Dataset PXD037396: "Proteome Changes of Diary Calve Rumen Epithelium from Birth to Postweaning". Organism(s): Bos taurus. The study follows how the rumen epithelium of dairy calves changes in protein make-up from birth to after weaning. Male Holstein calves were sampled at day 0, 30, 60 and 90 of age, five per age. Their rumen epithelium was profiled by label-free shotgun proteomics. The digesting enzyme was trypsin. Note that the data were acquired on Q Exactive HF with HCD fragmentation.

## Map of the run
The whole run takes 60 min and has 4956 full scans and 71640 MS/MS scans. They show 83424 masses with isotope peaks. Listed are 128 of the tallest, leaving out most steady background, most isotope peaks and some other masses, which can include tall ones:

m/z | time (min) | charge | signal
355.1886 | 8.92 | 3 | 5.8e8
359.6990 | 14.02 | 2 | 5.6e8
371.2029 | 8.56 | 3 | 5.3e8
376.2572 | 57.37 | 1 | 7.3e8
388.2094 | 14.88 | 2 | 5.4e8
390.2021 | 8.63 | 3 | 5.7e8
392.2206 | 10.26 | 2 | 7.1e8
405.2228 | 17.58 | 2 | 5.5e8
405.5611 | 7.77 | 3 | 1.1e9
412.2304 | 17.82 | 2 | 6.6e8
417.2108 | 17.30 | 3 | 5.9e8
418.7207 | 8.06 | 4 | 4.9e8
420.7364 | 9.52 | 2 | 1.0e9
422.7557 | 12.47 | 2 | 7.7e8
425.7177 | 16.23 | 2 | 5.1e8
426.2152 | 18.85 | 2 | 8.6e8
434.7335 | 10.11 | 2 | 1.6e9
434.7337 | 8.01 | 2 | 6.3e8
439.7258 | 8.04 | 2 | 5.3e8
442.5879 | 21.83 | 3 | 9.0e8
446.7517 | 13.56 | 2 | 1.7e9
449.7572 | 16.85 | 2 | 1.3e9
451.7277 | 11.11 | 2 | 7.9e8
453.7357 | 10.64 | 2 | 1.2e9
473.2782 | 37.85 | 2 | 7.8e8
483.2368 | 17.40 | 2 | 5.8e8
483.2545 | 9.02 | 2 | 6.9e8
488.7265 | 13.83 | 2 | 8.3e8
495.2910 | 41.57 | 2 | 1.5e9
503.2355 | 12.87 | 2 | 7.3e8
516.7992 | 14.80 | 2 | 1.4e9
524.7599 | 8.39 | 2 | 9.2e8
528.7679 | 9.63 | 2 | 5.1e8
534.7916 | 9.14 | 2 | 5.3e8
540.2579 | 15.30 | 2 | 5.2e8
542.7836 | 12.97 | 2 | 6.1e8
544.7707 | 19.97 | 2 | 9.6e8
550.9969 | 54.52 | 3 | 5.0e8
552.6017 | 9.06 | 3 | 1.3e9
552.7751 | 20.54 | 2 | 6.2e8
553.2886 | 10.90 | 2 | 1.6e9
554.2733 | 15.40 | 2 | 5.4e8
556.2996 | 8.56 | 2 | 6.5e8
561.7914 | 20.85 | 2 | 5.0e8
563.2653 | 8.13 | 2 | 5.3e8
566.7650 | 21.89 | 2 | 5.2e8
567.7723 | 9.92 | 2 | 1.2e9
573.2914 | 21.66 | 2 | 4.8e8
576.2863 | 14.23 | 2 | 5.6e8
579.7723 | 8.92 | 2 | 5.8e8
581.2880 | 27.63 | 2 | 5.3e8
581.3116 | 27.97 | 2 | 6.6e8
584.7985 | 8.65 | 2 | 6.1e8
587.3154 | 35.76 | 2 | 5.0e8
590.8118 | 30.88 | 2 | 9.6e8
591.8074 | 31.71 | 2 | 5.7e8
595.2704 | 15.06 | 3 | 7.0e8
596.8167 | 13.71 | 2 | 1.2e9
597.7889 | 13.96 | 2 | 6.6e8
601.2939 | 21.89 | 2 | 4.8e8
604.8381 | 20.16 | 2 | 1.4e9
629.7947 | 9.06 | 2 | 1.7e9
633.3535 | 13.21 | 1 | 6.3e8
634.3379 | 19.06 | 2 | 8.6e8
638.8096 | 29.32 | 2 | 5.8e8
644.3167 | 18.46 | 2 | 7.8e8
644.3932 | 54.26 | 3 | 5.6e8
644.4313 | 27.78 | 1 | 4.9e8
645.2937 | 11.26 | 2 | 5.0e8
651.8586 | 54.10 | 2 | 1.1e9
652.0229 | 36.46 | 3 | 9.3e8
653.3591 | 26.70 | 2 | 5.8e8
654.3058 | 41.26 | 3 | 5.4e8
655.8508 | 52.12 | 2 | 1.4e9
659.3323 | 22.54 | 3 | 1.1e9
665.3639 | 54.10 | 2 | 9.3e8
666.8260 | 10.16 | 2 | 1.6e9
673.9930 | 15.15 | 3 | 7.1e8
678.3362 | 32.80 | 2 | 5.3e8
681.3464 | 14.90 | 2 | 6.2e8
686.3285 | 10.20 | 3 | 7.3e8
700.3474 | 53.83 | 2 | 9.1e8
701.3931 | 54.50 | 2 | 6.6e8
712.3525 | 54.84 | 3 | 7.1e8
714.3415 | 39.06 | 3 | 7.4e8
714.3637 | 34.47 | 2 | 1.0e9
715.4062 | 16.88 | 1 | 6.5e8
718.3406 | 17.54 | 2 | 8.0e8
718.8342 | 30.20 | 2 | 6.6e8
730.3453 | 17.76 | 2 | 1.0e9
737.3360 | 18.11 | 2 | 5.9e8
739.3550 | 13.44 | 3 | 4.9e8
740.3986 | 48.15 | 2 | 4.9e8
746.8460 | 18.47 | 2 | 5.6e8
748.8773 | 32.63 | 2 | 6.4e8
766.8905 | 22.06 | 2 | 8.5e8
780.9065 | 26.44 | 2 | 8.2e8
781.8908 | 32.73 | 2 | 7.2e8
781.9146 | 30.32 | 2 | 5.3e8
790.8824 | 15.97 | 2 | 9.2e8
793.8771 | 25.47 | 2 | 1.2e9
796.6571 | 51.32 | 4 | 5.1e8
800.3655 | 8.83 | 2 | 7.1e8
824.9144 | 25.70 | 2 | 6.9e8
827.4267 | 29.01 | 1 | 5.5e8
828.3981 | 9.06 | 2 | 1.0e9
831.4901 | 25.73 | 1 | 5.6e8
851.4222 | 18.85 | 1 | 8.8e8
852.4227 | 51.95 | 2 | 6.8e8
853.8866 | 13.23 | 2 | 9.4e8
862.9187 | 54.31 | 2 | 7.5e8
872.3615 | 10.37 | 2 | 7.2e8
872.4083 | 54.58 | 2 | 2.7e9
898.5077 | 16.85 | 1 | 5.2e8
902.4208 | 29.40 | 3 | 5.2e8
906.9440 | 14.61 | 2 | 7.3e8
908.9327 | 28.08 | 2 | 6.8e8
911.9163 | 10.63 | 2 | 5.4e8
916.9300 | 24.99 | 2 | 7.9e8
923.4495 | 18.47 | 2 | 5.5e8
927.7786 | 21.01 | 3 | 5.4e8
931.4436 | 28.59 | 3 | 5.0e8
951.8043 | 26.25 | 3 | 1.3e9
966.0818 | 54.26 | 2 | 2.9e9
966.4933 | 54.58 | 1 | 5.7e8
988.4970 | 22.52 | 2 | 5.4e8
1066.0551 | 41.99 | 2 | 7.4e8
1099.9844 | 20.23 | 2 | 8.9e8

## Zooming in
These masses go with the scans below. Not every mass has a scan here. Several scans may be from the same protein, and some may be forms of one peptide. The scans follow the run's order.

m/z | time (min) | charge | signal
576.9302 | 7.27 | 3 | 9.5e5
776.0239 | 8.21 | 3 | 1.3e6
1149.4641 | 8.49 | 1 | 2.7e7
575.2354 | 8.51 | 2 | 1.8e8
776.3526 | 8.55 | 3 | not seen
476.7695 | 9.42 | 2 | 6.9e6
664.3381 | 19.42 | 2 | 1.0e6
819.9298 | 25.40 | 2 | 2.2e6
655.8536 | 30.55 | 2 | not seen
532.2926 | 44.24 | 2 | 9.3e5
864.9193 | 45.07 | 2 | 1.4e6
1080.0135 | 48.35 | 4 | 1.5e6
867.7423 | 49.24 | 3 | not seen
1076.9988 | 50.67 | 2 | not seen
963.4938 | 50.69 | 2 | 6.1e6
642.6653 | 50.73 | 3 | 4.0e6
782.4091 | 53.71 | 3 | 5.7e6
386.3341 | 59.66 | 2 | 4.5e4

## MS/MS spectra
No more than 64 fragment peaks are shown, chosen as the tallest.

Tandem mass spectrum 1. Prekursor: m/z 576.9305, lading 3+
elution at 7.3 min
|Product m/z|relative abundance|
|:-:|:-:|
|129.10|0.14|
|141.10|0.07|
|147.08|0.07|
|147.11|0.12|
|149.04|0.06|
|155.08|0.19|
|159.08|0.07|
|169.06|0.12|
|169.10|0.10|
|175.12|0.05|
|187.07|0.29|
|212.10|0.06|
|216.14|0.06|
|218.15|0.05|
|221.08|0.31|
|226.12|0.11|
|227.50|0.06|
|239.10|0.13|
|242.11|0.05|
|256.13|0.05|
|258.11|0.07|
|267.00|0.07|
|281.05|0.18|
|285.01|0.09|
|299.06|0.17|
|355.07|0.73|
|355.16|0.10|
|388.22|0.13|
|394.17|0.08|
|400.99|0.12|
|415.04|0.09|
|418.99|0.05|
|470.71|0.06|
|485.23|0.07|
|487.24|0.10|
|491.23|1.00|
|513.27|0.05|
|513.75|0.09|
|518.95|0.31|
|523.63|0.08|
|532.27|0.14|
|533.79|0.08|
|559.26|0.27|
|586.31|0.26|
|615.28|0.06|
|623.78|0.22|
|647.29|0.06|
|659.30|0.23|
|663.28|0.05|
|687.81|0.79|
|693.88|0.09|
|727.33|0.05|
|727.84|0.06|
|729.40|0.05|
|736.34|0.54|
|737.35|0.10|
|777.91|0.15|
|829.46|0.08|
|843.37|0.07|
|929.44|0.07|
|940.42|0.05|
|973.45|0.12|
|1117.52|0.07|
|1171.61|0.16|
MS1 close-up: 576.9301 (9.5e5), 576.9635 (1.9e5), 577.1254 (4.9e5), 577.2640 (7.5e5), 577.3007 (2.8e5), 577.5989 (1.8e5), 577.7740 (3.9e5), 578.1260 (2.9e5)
Peak labels: no ion series assigned
Top hit: not identified

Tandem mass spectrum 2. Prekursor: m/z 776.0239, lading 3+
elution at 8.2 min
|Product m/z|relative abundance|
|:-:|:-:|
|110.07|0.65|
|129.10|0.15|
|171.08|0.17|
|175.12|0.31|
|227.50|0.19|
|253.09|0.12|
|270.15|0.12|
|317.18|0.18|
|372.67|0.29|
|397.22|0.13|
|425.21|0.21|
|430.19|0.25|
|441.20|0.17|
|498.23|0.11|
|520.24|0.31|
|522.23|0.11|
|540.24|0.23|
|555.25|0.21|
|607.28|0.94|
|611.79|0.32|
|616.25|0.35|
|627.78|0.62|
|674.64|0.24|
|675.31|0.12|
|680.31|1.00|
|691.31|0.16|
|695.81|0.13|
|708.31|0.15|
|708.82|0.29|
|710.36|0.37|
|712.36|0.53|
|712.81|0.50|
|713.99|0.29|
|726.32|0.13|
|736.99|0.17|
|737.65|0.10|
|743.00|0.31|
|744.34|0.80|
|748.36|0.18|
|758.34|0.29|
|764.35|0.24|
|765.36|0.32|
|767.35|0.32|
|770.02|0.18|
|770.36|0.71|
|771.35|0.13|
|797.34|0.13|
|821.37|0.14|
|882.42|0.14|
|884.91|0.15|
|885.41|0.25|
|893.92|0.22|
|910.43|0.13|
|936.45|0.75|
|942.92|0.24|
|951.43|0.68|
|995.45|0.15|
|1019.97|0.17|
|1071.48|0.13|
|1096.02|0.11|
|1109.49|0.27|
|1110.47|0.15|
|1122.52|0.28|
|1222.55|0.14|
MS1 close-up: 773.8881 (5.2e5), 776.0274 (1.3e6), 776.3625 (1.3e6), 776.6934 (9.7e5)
Peak labels: {"imm H": 110.07, "y_1": 175.12, "int(HD)": 253.09, "b_3-18": 270.15, "y_8^2": 372.67, "a_4": 397.22, "b_4": 425.21, "y_9^2": 441.20, "y_10^2": 498.23, "y_6": 520.24, "b_5-18": 522.23, "b_5": 540.24, "y_11^2": 555.25, "y_7": 607.28, "y_12^2": 611.79, "y_13^2": 680.31, "y_14^2": 708.82, "y_20^3": 713.99, "y_8-18": 726.32, "y_21^3": 743.00, "y_8": 744.34, "y_15^2": 765.36, "parent-18^3": 770.02, "parent-17^3": 770.36, "b_7": 797.34, "y_16-17^2": 821.37, "y_17-18^2": 884.91, "y_17-17^2": 885.41, "y_17^2": 893.92, "b_8": 910.43, "y_18-17^2": 942.92, "y_18^2": 951.43, "y_10": 995.45, "y_19^2": 1019.97, "y_11": 1109.49, "y_12": 1222.55}
Top hit: VSTHDQELGHLNNHHSGGGSSR [confident, 99%]
From: EMILIN-1 (EMILIN1, E1BLS8)

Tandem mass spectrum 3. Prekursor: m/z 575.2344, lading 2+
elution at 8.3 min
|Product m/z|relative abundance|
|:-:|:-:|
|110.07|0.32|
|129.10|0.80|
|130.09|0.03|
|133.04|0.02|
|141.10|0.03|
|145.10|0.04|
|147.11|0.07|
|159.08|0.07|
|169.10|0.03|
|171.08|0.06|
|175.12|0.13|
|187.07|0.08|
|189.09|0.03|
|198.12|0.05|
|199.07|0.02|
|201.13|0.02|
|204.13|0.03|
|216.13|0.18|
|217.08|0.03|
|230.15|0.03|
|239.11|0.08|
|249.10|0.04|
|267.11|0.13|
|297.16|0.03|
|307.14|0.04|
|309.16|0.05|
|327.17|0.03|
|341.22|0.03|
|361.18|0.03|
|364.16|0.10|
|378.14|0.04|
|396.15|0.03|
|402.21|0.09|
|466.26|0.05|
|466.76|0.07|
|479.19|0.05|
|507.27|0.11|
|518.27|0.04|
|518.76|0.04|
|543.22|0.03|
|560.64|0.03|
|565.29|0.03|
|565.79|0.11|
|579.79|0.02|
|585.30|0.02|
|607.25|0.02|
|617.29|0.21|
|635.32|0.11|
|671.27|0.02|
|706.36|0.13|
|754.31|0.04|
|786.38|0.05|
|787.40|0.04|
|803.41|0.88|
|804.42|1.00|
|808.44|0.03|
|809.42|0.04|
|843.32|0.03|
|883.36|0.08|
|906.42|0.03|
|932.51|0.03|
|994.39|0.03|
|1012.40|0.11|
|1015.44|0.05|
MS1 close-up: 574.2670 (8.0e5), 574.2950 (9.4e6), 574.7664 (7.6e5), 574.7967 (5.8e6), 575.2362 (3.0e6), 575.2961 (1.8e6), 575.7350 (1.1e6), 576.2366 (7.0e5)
Peak labels: {"imm H": 110.07, "y_1-18": 129.10, "y_1-17": 130.09, "imm C(cam)": 133.04, "y_1": 147.11, "a_2": 239.11, "b_2-18": 249.10, "b_2": 267.11, "y_2": 307.14, "y_3": 364.16, "b_3-18": 378.14, "b_3": 396.15, "y_4": 479.19, "b_4": 543.22, "y_5": 607.25, "b_5": 671.27, "y_6": 754.31, "b_7": 843.32, "y_7": 883.36, "y_8-18": 994.39, "y_8": 1012.40}
Top hit: HEEFQDGC[Carbamidomethyl]K [confident, 99%]
From: Glyoxalase domain-containing protein 4 (GLOD4, A0AAF6DM94)

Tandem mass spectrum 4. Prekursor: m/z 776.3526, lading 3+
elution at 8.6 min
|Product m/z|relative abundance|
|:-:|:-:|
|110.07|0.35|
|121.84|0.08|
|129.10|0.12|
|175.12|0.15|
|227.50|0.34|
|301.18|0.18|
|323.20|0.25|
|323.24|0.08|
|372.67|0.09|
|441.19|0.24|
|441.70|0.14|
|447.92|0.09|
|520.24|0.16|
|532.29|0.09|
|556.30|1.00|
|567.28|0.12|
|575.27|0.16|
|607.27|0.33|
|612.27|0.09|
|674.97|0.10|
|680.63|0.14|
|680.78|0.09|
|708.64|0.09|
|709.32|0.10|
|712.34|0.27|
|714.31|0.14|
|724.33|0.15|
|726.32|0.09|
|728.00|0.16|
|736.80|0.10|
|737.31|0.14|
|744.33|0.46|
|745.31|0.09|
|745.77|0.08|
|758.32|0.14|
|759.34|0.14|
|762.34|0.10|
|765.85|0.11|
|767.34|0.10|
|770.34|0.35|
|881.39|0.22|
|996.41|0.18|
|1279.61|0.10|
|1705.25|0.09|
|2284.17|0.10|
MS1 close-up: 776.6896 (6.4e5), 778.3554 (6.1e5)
Relative to scan 2, this peptide measures about 0.99 Da heavier. Recurring here: scan 2's y_1, y_6, y_7, y_8, y_8^2 and y_9^2. Moved by the same mass, divided by the ion's charge: scan 2's y_12^2 to 612.27, y_14^2 to 709.32, y_15^2 to 765.85, y_20^3 to 714.31.
Peak labels: {"imm H": 110.07, "y_1": 175.12, "y_8^2": 372.67, "y_9^2": 441.19, "y_6": 520.24, "y_7": 607.27, "y_12^2": 612.27, "y_19^3": 680.63, "y_14^2": 709.32, "y_20^3": 714.31, "y_8-18": 726.32, "y_8": 744.33, "y_15^2": 765.85, "parent-18^3": 770.34, "y_9": 881.39, "y_10": 996.41}
Top hit: VSTHDQELGHLNN[Deamidated]HHSGGGSSR [fairly confident, 85%] or VSTHDQELGHLN[Deamidated]NHHSGGGSSR [doubtful, 5%]
The fragments leave the site open.
From: EMILIN-1 (EMILIN1, E1BLS8)

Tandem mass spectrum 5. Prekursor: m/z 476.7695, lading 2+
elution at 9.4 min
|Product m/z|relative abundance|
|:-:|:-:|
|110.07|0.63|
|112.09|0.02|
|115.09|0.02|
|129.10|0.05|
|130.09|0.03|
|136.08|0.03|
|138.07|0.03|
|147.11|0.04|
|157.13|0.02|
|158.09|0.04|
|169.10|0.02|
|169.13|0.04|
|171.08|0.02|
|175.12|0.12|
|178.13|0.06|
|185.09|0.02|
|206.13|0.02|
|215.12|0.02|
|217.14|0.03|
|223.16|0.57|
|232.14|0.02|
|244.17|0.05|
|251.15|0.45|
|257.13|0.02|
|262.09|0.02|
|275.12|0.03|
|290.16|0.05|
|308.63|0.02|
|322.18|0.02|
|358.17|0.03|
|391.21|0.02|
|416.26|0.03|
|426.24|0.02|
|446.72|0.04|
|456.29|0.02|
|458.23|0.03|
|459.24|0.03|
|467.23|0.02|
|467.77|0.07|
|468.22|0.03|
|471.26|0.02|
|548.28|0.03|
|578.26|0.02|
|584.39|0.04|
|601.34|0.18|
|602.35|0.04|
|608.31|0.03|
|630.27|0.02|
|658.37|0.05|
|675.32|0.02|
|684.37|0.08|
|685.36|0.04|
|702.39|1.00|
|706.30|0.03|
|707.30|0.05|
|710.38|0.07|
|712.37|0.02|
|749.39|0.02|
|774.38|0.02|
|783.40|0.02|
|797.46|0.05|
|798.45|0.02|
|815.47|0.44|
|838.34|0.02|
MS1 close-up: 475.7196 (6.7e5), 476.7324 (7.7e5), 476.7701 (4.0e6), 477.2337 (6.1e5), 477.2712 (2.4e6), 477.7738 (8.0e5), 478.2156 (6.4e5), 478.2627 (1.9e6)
Peak labels: {"imm H": 110.07, "imm R-17": 112.09, "y_1-17": 158.09, "y_1": 175.12, "y_2-17": 215.12, "a_2": 223.16, "y_2": 232.14, "b_2": 251.15, "int(GQA)": 257.13, "int(TGQA)": 358.17, "b_4-18": 391.21, "y_4": 416.26, "y_6": 601.34, "b_6": 608.31, "y_7-18": 684.37, "y_7-17": 685.36, "y_7": 702.39, "y_8-18": 797.46, "y_8-17": 798.45, "y_8": 815.47}
Top hit: HLTGQALGR [confident, 99%]
From: EMILIN-1 (EMILIN1, E1BLS8)

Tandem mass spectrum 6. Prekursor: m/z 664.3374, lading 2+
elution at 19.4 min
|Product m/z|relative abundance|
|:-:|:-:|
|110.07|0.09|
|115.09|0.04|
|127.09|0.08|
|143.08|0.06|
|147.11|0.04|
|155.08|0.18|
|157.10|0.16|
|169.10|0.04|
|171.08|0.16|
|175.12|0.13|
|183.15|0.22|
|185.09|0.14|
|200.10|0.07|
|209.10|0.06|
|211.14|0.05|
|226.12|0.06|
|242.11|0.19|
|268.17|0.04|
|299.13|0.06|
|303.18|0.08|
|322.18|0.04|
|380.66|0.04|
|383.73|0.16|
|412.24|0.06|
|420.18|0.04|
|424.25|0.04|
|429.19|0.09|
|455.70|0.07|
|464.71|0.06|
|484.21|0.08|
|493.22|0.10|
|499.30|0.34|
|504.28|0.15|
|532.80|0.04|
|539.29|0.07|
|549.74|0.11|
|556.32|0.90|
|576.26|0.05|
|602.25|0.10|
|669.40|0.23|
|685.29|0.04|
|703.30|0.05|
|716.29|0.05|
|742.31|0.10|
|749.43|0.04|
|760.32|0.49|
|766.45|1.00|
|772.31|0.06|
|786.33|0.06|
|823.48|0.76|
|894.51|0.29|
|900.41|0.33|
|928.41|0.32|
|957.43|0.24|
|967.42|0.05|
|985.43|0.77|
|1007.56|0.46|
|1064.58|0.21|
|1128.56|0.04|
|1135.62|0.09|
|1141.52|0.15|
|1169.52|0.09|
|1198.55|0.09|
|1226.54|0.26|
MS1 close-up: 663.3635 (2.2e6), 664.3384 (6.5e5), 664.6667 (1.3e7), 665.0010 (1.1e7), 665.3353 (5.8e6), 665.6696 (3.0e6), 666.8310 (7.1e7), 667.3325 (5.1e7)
Peak labels: {"imm H": 110.07, "y_1": 147.11, "b_2": 200.10, "y_4-18": 499.30, "y_9": 1128.56}
Top hit: AQLETHMEQLK [tentative, 45%] or PTVGRAPGAGC[Carbamidomethyl]GAR isolated at M+1 [doubtful, 10%] or another sequence or form [tentative, 45%]
The evidence is split between these peptides.
From: Golgin A2 (GOLGA2, A0A3Q1LTM9), if the peptide is right

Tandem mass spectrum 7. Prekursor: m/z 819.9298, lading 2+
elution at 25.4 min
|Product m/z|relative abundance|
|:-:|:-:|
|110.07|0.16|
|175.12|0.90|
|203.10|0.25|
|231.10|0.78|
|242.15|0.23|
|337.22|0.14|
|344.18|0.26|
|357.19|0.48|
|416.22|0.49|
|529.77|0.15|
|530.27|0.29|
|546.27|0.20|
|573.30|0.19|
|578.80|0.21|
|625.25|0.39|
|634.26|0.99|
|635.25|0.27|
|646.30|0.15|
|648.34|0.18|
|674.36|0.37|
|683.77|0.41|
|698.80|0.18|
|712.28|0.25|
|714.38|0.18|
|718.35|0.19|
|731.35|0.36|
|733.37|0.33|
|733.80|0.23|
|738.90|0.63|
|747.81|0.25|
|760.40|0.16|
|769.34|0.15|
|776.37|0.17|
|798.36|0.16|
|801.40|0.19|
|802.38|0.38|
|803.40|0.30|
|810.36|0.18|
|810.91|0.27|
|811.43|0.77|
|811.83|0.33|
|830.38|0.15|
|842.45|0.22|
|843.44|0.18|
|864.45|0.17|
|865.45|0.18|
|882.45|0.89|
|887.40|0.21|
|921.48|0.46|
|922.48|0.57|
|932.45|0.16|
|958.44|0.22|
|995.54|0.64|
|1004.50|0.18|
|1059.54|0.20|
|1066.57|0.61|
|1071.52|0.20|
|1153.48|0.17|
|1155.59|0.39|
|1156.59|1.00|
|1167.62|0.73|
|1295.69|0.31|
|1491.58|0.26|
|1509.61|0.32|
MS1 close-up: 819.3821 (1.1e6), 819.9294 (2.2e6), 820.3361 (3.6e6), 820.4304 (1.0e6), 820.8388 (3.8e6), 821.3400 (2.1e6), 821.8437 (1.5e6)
Peak labels: {"imm H": 110.07, "y_1": 175.12, "a_2": 203.10, "b_2": 231.10, "b_3": 344.18, "y_5": 573.30, "y_12^2": 648.34, "y_6": 674.36, "y_14-18^2": 760.40, "y_7": 811.43, "y_8-18": 864.45, "y_8-18 isotope": 865.45, "y_8": 882.45, "y_9": 995.54, "y_11": 1167.62, "y_12": 1295.69}
Top hit: TELQTALAHTQQAAR [confident, 99%]
From: Golgin A2 (GOLGA2, A0A3Q1LTM9)

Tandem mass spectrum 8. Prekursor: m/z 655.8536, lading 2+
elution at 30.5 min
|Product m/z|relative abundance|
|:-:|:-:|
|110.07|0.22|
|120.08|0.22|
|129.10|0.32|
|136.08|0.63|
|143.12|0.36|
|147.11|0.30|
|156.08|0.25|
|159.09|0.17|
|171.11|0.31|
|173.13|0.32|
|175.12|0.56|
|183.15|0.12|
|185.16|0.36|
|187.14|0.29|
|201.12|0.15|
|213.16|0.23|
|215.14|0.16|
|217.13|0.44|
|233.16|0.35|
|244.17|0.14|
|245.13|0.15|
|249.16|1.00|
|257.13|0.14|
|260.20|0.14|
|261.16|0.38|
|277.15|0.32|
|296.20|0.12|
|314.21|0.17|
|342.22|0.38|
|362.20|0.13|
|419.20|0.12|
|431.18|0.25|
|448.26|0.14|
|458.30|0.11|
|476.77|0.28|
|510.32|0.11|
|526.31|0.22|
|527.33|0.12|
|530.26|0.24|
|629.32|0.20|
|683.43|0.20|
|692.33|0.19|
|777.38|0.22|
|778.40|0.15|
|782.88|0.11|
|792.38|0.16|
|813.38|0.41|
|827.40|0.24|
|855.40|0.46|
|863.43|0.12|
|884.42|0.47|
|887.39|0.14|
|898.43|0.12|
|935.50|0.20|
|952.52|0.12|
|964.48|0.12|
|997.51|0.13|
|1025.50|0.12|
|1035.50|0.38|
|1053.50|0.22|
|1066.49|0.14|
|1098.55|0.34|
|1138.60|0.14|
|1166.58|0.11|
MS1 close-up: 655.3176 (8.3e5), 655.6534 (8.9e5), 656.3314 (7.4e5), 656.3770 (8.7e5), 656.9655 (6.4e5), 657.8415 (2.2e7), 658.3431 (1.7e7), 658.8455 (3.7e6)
Peak labels: {"imm H": 110.07, "y_1": 175.12, "a_2": 185.16, "b_2": 213.16, "b_3-18": 296.20, "b_3": 314.21, "y_7": 813.38, "y_8": 884.42, "y_9": 997.51, "y_10": 1098.55}
Top hit: LVTLAGELSHDR [fairly confident, 90%]
From: Elastin microfibril interfacer 3 (EMILIN3, F1N2E4)
Another precursor seems to contribute: RFDVSSYPTLK/2 at m/z 656.85, with y_1 147.11, y_2 260.20, b_3 419.20, y_4 458.30, b_6 692.33, b_7 855.40, b_9 1053.50, b_10 1166.58

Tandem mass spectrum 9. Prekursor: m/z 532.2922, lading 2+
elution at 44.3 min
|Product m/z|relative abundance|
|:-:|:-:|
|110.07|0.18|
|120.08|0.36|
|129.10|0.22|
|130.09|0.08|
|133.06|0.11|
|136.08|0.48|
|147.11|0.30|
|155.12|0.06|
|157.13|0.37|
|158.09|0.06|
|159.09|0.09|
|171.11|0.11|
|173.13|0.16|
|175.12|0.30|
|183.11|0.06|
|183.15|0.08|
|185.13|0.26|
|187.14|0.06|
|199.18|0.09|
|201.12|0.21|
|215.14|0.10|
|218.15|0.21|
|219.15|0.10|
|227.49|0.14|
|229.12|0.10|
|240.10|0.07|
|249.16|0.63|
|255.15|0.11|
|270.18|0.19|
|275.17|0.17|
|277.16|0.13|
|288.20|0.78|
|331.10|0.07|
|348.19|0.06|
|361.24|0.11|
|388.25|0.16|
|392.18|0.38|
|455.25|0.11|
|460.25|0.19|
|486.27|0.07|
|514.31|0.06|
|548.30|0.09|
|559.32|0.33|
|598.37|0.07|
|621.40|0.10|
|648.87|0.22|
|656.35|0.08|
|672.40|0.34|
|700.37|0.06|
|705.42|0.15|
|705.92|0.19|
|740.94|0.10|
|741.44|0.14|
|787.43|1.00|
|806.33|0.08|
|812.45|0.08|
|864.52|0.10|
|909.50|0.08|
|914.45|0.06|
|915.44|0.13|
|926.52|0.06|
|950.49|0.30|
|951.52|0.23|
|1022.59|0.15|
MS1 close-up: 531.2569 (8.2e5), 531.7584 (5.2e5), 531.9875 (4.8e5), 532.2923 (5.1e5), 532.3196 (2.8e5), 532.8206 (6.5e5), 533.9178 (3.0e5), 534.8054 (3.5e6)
Peak labels: {"imm Y": 136.08, "y_1-17": 158.09, "y_1": 175.12, "int(DL-28)": 201.12, "int(DL)": 229.12, "a_2": 249.16, "int(LVG)": 270.18, "b_2": 277.16, "y_2": 288.20, "b_3": 392.18, "y_4": 460.25, "y_5": 559.32, "y_6": 672.40, "y_7": 787.43, "y_8": 950.49}
Top hit: LYDLVGDLR [confident, 99%]
From: D-2-hydroxyglutarate dehydrogenase, mitochondrial (D2HGDH, Q1JPD3)

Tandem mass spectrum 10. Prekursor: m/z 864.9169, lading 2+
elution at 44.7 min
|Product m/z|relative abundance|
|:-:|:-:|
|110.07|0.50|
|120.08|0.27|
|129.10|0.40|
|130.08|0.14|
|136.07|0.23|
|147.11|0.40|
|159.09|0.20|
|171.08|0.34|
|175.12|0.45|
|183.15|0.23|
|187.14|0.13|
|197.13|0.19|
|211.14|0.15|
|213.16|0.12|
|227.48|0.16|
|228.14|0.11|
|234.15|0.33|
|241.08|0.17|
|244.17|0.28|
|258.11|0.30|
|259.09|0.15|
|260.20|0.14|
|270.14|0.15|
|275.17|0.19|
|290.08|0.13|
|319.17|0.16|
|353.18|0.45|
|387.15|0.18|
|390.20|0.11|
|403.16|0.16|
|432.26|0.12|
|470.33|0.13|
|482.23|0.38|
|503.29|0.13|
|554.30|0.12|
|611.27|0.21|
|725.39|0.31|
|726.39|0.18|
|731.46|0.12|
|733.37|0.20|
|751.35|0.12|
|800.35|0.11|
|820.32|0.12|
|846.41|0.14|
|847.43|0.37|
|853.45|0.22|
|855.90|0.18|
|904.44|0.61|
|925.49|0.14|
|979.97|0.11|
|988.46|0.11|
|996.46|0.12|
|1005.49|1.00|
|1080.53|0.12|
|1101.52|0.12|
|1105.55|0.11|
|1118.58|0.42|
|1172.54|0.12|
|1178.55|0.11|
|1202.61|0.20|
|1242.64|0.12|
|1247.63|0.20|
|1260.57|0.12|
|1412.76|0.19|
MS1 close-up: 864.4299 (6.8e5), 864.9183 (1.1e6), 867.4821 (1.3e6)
Peak labels: {"y_1": 175.12, "a_2": 197.13, "y_3": 319.17, "b_3": 353.18, "int(QEE)": 387.15, "y_4": 432.26, "b_4": 482.23, "y_5": 503.29, "b_5": 611.27, "y_8": 847.43, "y_9": 904.44, "y_10-17": 988.46, "b_9": 996.46, "y_10": 1005.49, "y_11": 1118.58, "y_12": 1247.63}
Top hit: [Gln->pyro-Glu]-QIQEEITGNTEALSGR [confident, 99%]
From: Parvin alpha (PARVA, A0AAA9SJN2)

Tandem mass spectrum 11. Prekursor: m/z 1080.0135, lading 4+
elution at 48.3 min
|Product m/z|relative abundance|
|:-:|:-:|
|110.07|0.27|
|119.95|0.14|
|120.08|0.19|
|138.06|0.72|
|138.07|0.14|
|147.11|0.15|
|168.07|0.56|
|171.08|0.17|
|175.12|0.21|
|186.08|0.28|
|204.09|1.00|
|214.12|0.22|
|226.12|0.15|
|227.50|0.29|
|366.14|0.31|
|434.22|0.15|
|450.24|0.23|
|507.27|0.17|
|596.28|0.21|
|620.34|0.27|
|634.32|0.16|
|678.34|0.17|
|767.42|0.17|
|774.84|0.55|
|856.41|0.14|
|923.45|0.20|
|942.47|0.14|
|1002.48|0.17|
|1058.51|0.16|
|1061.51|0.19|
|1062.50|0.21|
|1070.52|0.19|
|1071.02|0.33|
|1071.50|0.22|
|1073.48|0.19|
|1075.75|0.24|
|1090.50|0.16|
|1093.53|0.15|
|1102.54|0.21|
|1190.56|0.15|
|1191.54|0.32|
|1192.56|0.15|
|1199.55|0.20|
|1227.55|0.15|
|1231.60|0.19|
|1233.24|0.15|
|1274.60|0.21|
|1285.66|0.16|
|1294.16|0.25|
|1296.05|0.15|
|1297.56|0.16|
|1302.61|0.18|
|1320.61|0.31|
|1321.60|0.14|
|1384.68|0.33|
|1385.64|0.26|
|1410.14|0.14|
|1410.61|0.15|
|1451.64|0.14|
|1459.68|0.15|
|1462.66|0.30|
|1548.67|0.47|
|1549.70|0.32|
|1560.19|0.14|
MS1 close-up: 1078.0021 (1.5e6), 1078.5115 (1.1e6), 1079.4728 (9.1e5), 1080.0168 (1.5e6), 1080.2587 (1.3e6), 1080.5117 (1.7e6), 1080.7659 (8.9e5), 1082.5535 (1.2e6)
Peak labels: {"imm H": 110.07, "imm F": 120.08, "y_1": 147.11, "b_2": 214.12, "b_4": 450.24, "b_5": 507.27, "y_10^2": 596.28, "b_6": 620.34, "b_13-18^2": 634.32, "b_7": 767.42, "y_13^2": 774.84, "b_25^3": 923.45, "y_9-17": 1073.48, "y_9": 1090.50, "y_10": 1191.54, "y_20^2": 1227.55, "b_13": 1285.66, "y_21^2": 1296.05, "y_11": 1320.61, "b_25^2": 1384.68, "y_23^2": 1410.14, "y_12": 1451.64, "y_13": 1548.67}
Top hit: VNVHGIFSVSSASLVEVHKFEENEEPMETDQNAKEEEK isolated at M+1 [leaning, 80%] or VNVHGIFSVSSASLVEVHKFEEN[Deamidated]EEPMETDQNAKEEEK [doubtful, 10%]
The extra dalton could be deamidation or an isotope peak.
From: Heat shock 70 kDa protein 4 (HSPA4, E1BBY7)

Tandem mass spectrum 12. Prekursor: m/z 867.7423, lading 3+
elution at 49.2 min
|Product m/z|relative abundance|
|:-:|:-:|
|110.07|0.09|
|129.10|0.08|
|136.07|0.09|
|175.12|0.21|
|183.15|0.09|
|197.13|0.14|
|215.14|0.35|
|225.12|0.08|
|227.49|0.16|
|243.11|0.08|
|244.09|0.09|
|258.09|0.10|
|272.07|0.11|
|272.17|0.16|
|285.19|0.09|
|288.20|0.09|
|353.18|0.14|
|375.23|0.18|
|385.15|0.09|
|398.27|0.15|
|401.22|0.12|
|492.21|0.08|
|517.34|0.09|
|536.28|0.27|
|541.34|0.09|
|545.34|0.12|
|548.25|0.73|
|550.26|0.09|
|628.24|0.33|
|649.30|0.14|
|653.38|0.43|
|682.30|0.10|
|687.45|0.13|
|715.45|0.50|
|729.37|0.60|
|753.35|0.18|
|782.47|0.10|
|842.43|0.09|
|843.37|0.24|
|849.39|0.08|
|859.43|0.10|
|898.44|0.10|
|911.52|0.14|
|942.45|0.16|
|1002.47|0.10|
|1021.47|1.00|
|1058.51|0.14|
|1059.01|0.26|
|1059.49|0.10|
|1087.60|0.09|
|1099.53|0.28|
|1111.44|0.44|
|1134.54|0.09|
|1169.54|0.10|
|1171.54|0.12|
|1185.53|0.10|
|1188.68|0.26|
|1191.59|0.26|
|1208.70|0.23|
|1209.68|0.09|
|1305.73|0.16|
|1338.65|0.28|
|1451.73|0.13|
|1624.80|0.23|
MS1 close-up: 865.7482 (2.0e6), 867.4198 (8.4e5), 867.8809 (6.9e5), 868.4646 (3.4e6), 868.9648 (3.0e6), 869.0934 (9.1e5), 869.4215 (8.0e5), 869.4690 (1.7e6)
Peak labels: {"imm H": 110.07, "imm Y": 136.07, "y_1": 175.12, "a_2": 215.14, "b_2-18": 225.12, "b_3-18": 353.18, "y_8^2": 550.26, "y_5": 729.37, "y_18^2": 1058.51, "b_19^2": 1059.01, "y_8": 1099.53, "y_20-17^2": 1171.54, "y_14": 1624.80}
Top hit: EIQN[Deamidated]PQEHPGLGSNPC[Carbamidomethyl]IPFFYR [tentative, 60%] or EIQNPQ[Deamidated]EHPGLGSNPC[Carbamidomethyl]IPFFYR [doubtful, 10%] or EIQNPQEHPGLGSNPC[Carbamidomethyl]IPFFYR isolated at M+1 [doubtful, 5%] or EIQNPQEHPGLGSN[Deamidated]PC[Carbamidomethyl]IPFFYR [doubtful, 5%] or another sequence or form [doubtful, 20%]
From: Golgin A2 (GOLGA2, A0A3Q1LTM9), if the peptide is right

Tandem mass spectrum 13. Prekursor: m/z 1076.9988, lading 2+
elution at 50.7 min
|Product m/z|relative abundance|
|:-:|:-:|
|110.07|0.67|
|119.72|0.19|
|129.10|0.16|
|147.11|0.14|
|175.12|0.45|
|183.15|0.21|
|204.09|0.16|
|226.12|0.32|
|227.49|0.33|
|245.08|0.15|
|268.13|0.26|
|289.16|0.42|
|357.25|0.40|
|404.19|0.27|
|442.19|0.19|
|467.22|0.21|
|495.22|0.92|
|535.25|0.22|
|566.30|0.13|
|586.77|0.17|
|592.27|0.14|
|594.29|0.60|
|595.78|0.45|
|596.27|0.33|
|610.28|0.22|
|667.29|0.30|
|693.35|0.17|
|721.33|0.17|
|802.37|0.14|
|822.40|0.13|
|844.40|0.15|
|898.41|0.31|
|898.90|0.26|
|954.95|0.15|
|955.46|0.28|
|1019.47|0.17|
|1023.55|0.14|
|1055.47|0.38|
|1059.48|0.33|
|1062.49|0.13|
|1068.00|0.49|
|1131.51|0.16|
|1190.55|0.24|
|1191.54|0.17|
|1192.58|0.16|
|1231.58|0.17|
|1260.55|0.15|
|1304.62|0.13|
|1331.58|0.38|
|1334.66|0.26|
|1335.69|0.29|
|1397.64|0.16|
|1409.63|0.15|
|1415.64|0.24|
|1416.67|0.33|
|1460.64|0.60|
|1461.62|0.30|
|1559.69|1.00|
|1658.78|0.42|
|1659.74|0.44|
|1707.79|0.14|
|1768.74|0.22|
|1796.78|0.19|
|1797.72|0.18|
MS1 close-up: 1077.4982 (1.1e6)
Peak labels: {"imm H": 110.07, "y_1-18": 129.10, "y_1": 147.11, "b_2": 245.08, "y_3": 357.25, "a_4": 467.22, "b_4": 495.22, "a_5": 566.30, "b_5": 594.29, "b_6": 693.35, "b_7": 822.40, "y_16^2": 898.41, "y_17^2": 954.95, "y_17^2 isotope": 955.46, "y_18^2": 1019.47, "parent-18^2": 1068.00, "y_10": 1131.51, "y_11": 1260.55, "y_12": 1331.58, "y_13": 1460.64, "y_14": 1559.69, "y_15": 1658.78}
Top hit: DELHVVEAEAMNYEGSPIK with a sodium ion in place of a proton (+21.982 Da) (unlocalised) [fairly confident, 90%]
From: Nucleophosmin (NPM1, Q3T160)

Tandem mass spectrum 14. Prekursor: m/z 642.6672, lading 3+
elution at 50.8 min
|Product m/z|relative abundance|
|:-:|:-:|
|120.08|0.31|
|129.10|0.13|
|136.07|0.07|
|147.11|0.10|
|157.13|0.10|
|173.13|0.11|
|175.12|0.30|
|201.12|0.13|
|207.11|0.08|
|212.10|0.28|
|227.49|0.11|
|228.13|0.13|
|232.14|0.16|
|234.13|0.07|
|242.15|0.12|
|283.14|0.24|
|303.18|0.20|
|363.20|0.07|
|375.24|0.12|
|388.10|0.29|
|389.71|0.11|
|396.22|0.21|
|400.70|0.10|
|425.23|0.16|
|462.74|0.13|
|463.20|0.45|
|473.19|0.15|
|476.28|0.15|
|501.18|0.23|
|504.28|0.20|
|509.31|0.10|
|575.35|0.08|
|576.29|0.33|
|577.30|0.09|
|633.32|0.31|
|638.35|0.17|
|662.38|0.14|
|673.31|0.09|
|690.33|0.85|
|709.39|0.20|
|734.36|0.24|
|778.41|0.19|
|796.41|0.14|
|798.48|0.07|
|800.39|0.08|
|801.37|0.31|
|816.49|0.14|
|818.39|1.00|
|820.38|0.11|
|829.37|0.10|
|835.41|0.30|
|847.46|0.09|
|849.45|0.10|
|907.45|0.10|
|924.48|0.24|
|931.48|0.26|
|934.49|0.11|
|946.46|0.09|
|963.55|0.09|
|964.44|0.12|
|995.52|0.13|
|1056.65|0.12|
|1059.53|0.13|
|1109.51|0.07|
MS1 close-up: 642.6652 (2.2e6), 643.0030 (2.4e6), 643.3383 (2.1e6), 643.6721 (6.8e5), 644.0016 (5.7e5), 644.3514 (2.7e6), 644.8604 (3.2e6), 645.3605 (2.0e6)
Peak labels: {"y_1": 175.12, "b_2": 212.10, "int(NL)": 228.13, "y_2": 232.14, "int(IQ)": 242.15, "b_3": 283.14, "y_3": 303.18, "b_4": 396.22, "y_4": 463.20, "b_5": 509.31, "y_5": 576.29, "b_6": 638.35, "y_6-17": 673.31, "y_6": 690.33, "b_7": 709.39, "b_8-18": 778.41, "b_8": 796.41, "y_7-17": 801.37, "y_7": 818.39, "b_9-18": 849.45, "b_10-17": 907.45, "b_10": 924.48, "y_8": 931.48, "b_11": 995.52, "y_10": 1059.53}
Top hit: NPAILEASAGAIQNLC[Carbamidomethyl]AGR [fairly confident, 95%]
From: Catenin delta 1 (CTNND1, A0A3Q1M1Q5)

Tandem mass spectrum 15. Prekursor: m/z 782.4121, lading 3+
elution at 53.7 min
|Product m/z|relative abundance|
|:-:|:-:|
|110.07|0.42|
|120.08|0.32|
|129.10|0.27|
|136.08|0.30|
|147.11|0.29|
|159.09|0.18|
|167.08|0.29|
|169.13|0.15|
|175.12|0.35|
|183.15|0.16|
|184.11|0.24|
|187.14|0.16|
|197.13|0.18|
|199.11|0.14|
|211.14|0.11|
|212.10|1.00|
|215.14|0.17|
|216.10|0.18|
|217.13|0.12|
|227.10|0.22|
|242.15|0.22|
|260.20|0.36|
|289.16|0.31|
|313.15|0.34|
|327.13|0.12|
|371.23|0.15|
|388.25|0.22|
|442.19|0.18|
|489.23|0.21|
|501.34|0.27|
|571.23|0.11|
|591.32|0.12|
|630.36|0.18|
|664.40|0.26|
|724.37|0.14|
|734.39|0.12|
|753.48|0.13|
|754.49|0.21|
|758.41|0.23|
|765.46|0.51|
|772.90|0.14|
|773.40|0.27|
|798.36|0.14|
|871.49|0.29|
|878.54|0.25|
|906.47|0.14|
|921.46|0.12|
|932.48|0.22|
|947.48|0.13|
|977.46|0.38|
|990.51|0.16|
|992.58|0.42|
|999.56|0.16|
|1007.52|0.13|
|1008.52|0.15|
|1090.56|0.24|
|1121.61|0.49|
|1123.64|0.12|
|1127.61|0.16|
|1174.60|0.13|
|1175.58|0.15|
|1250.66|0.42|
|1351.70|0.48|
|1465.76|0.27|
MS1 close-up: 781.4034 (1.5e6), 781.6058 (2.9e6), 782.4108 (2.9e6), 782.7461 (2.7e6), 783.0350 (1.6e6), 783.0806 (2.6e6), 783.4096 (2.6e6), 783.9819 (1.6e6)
Peak labels: {"imm H": 110.07, "y_1": 175.12, "y_2": 289.16, "b_9^2": 489.23, "y_5": 630.36, "b_7": 734.39, "y_6": 758.41, "y_7": 871.49, "b_16-17^2": 906.47, "b_9": 977.46, "y_8": 999.56, "b_10": 1090.56, "y_9": 1127.61}
Top hit: PGVHETLNEIQQQLQLLDNR [confident, 99%]
From: EMILIN-1 (EMILIN1, E1BLS8)

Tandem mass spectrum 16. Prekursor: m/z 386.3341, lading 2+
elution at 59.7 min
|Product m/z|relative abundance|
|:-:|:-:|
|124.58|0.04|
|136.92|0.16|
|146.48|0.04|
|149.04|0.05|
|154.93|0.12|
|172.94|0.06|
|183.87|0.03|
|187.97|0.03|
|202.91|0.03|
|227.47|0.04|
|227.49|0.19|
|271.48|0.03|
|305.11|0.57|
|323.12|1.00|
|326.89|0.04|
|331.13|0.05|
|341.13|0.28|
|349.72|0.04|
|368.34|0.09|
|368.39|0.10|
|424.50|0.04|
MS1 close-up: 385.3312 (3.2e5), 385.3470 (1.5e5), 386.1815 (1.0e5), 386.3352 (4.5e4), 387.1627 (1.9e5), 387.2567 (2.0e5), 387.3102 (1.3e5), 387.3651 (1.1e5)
Peak labels: no ion series assigned
Top hit: no reliable match

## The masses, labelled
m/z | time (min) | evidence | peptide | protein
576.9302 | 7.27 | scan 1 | unknown | -
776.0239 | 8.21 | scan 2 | VSTHDQELGHLNNHHSGGGSSR | EMILIN1
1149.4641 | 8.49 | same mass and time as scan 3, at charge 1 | HEEFQDGC[Carbamidomethyl]K | GLOD4
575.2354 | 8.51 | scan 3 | HEEFQDGC[Carbamidomethyl]K | GLOD4
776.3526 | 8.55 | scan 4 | VSTHDQELGHLNN[Deamidated]HHSGGGSSR (site uncertain) | EMILIN1
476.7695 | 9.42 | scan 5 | HLTGQALGR | EMILIN1
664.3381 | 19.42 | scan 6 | AQLETHMEQLK (only a guess) | GOLGA2, if the peptide is right
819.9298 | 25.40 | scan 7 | TELQTALAHTQQAAR | GOLGA2
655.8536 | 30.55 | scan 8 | LVTLAGELSHDR | EMILIN3
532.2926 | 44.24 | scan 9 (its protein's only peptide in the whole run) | LYDLVGDLR | D2HGDH (rests on one peptide)
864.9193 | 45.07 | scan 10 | [Gln->pyro-Glu]-QIQEEITGNTEALSGR | PARVA
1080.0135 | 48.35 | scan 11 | VNVHGIFSVSSASLVEVHKFEENEEPMETDQNAKEEEK isolated at M+1 (uncertain) | HSPA4
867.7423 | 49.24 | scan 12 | EIQN[Deamidated]PQEHPGLGSNPC[Carbamidomethyl]IPFFYR (uncertain) | GOLGA2, if the peptide is right
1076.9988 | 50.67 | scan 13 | DELHVVEAEAMNYEGSPIK with a sodium ion in place of a proton (+21.982 Da); the site is not settled | NPM1
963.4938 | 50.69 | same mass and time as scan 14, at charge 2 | NPAILEASAGAIQNLC[Carbamidomethyl]AGR | CTNND1
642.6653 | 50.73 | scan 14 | NPAILEASAGAIQNLC[Carbamidomethyl]AGR | CTNND1
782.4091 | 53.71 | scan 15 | PGVHETLNEIQQQLQLLDNR | EMILIN1
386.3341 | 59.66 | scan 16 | unknown | -

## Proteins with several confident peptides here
- Scans 2, 4, 5 and 15: 3 peptides of EMILIN-1 (EMILIN1, E1BLS8). These scans cover residues 244-285 and 349-357 of its 1026 residues.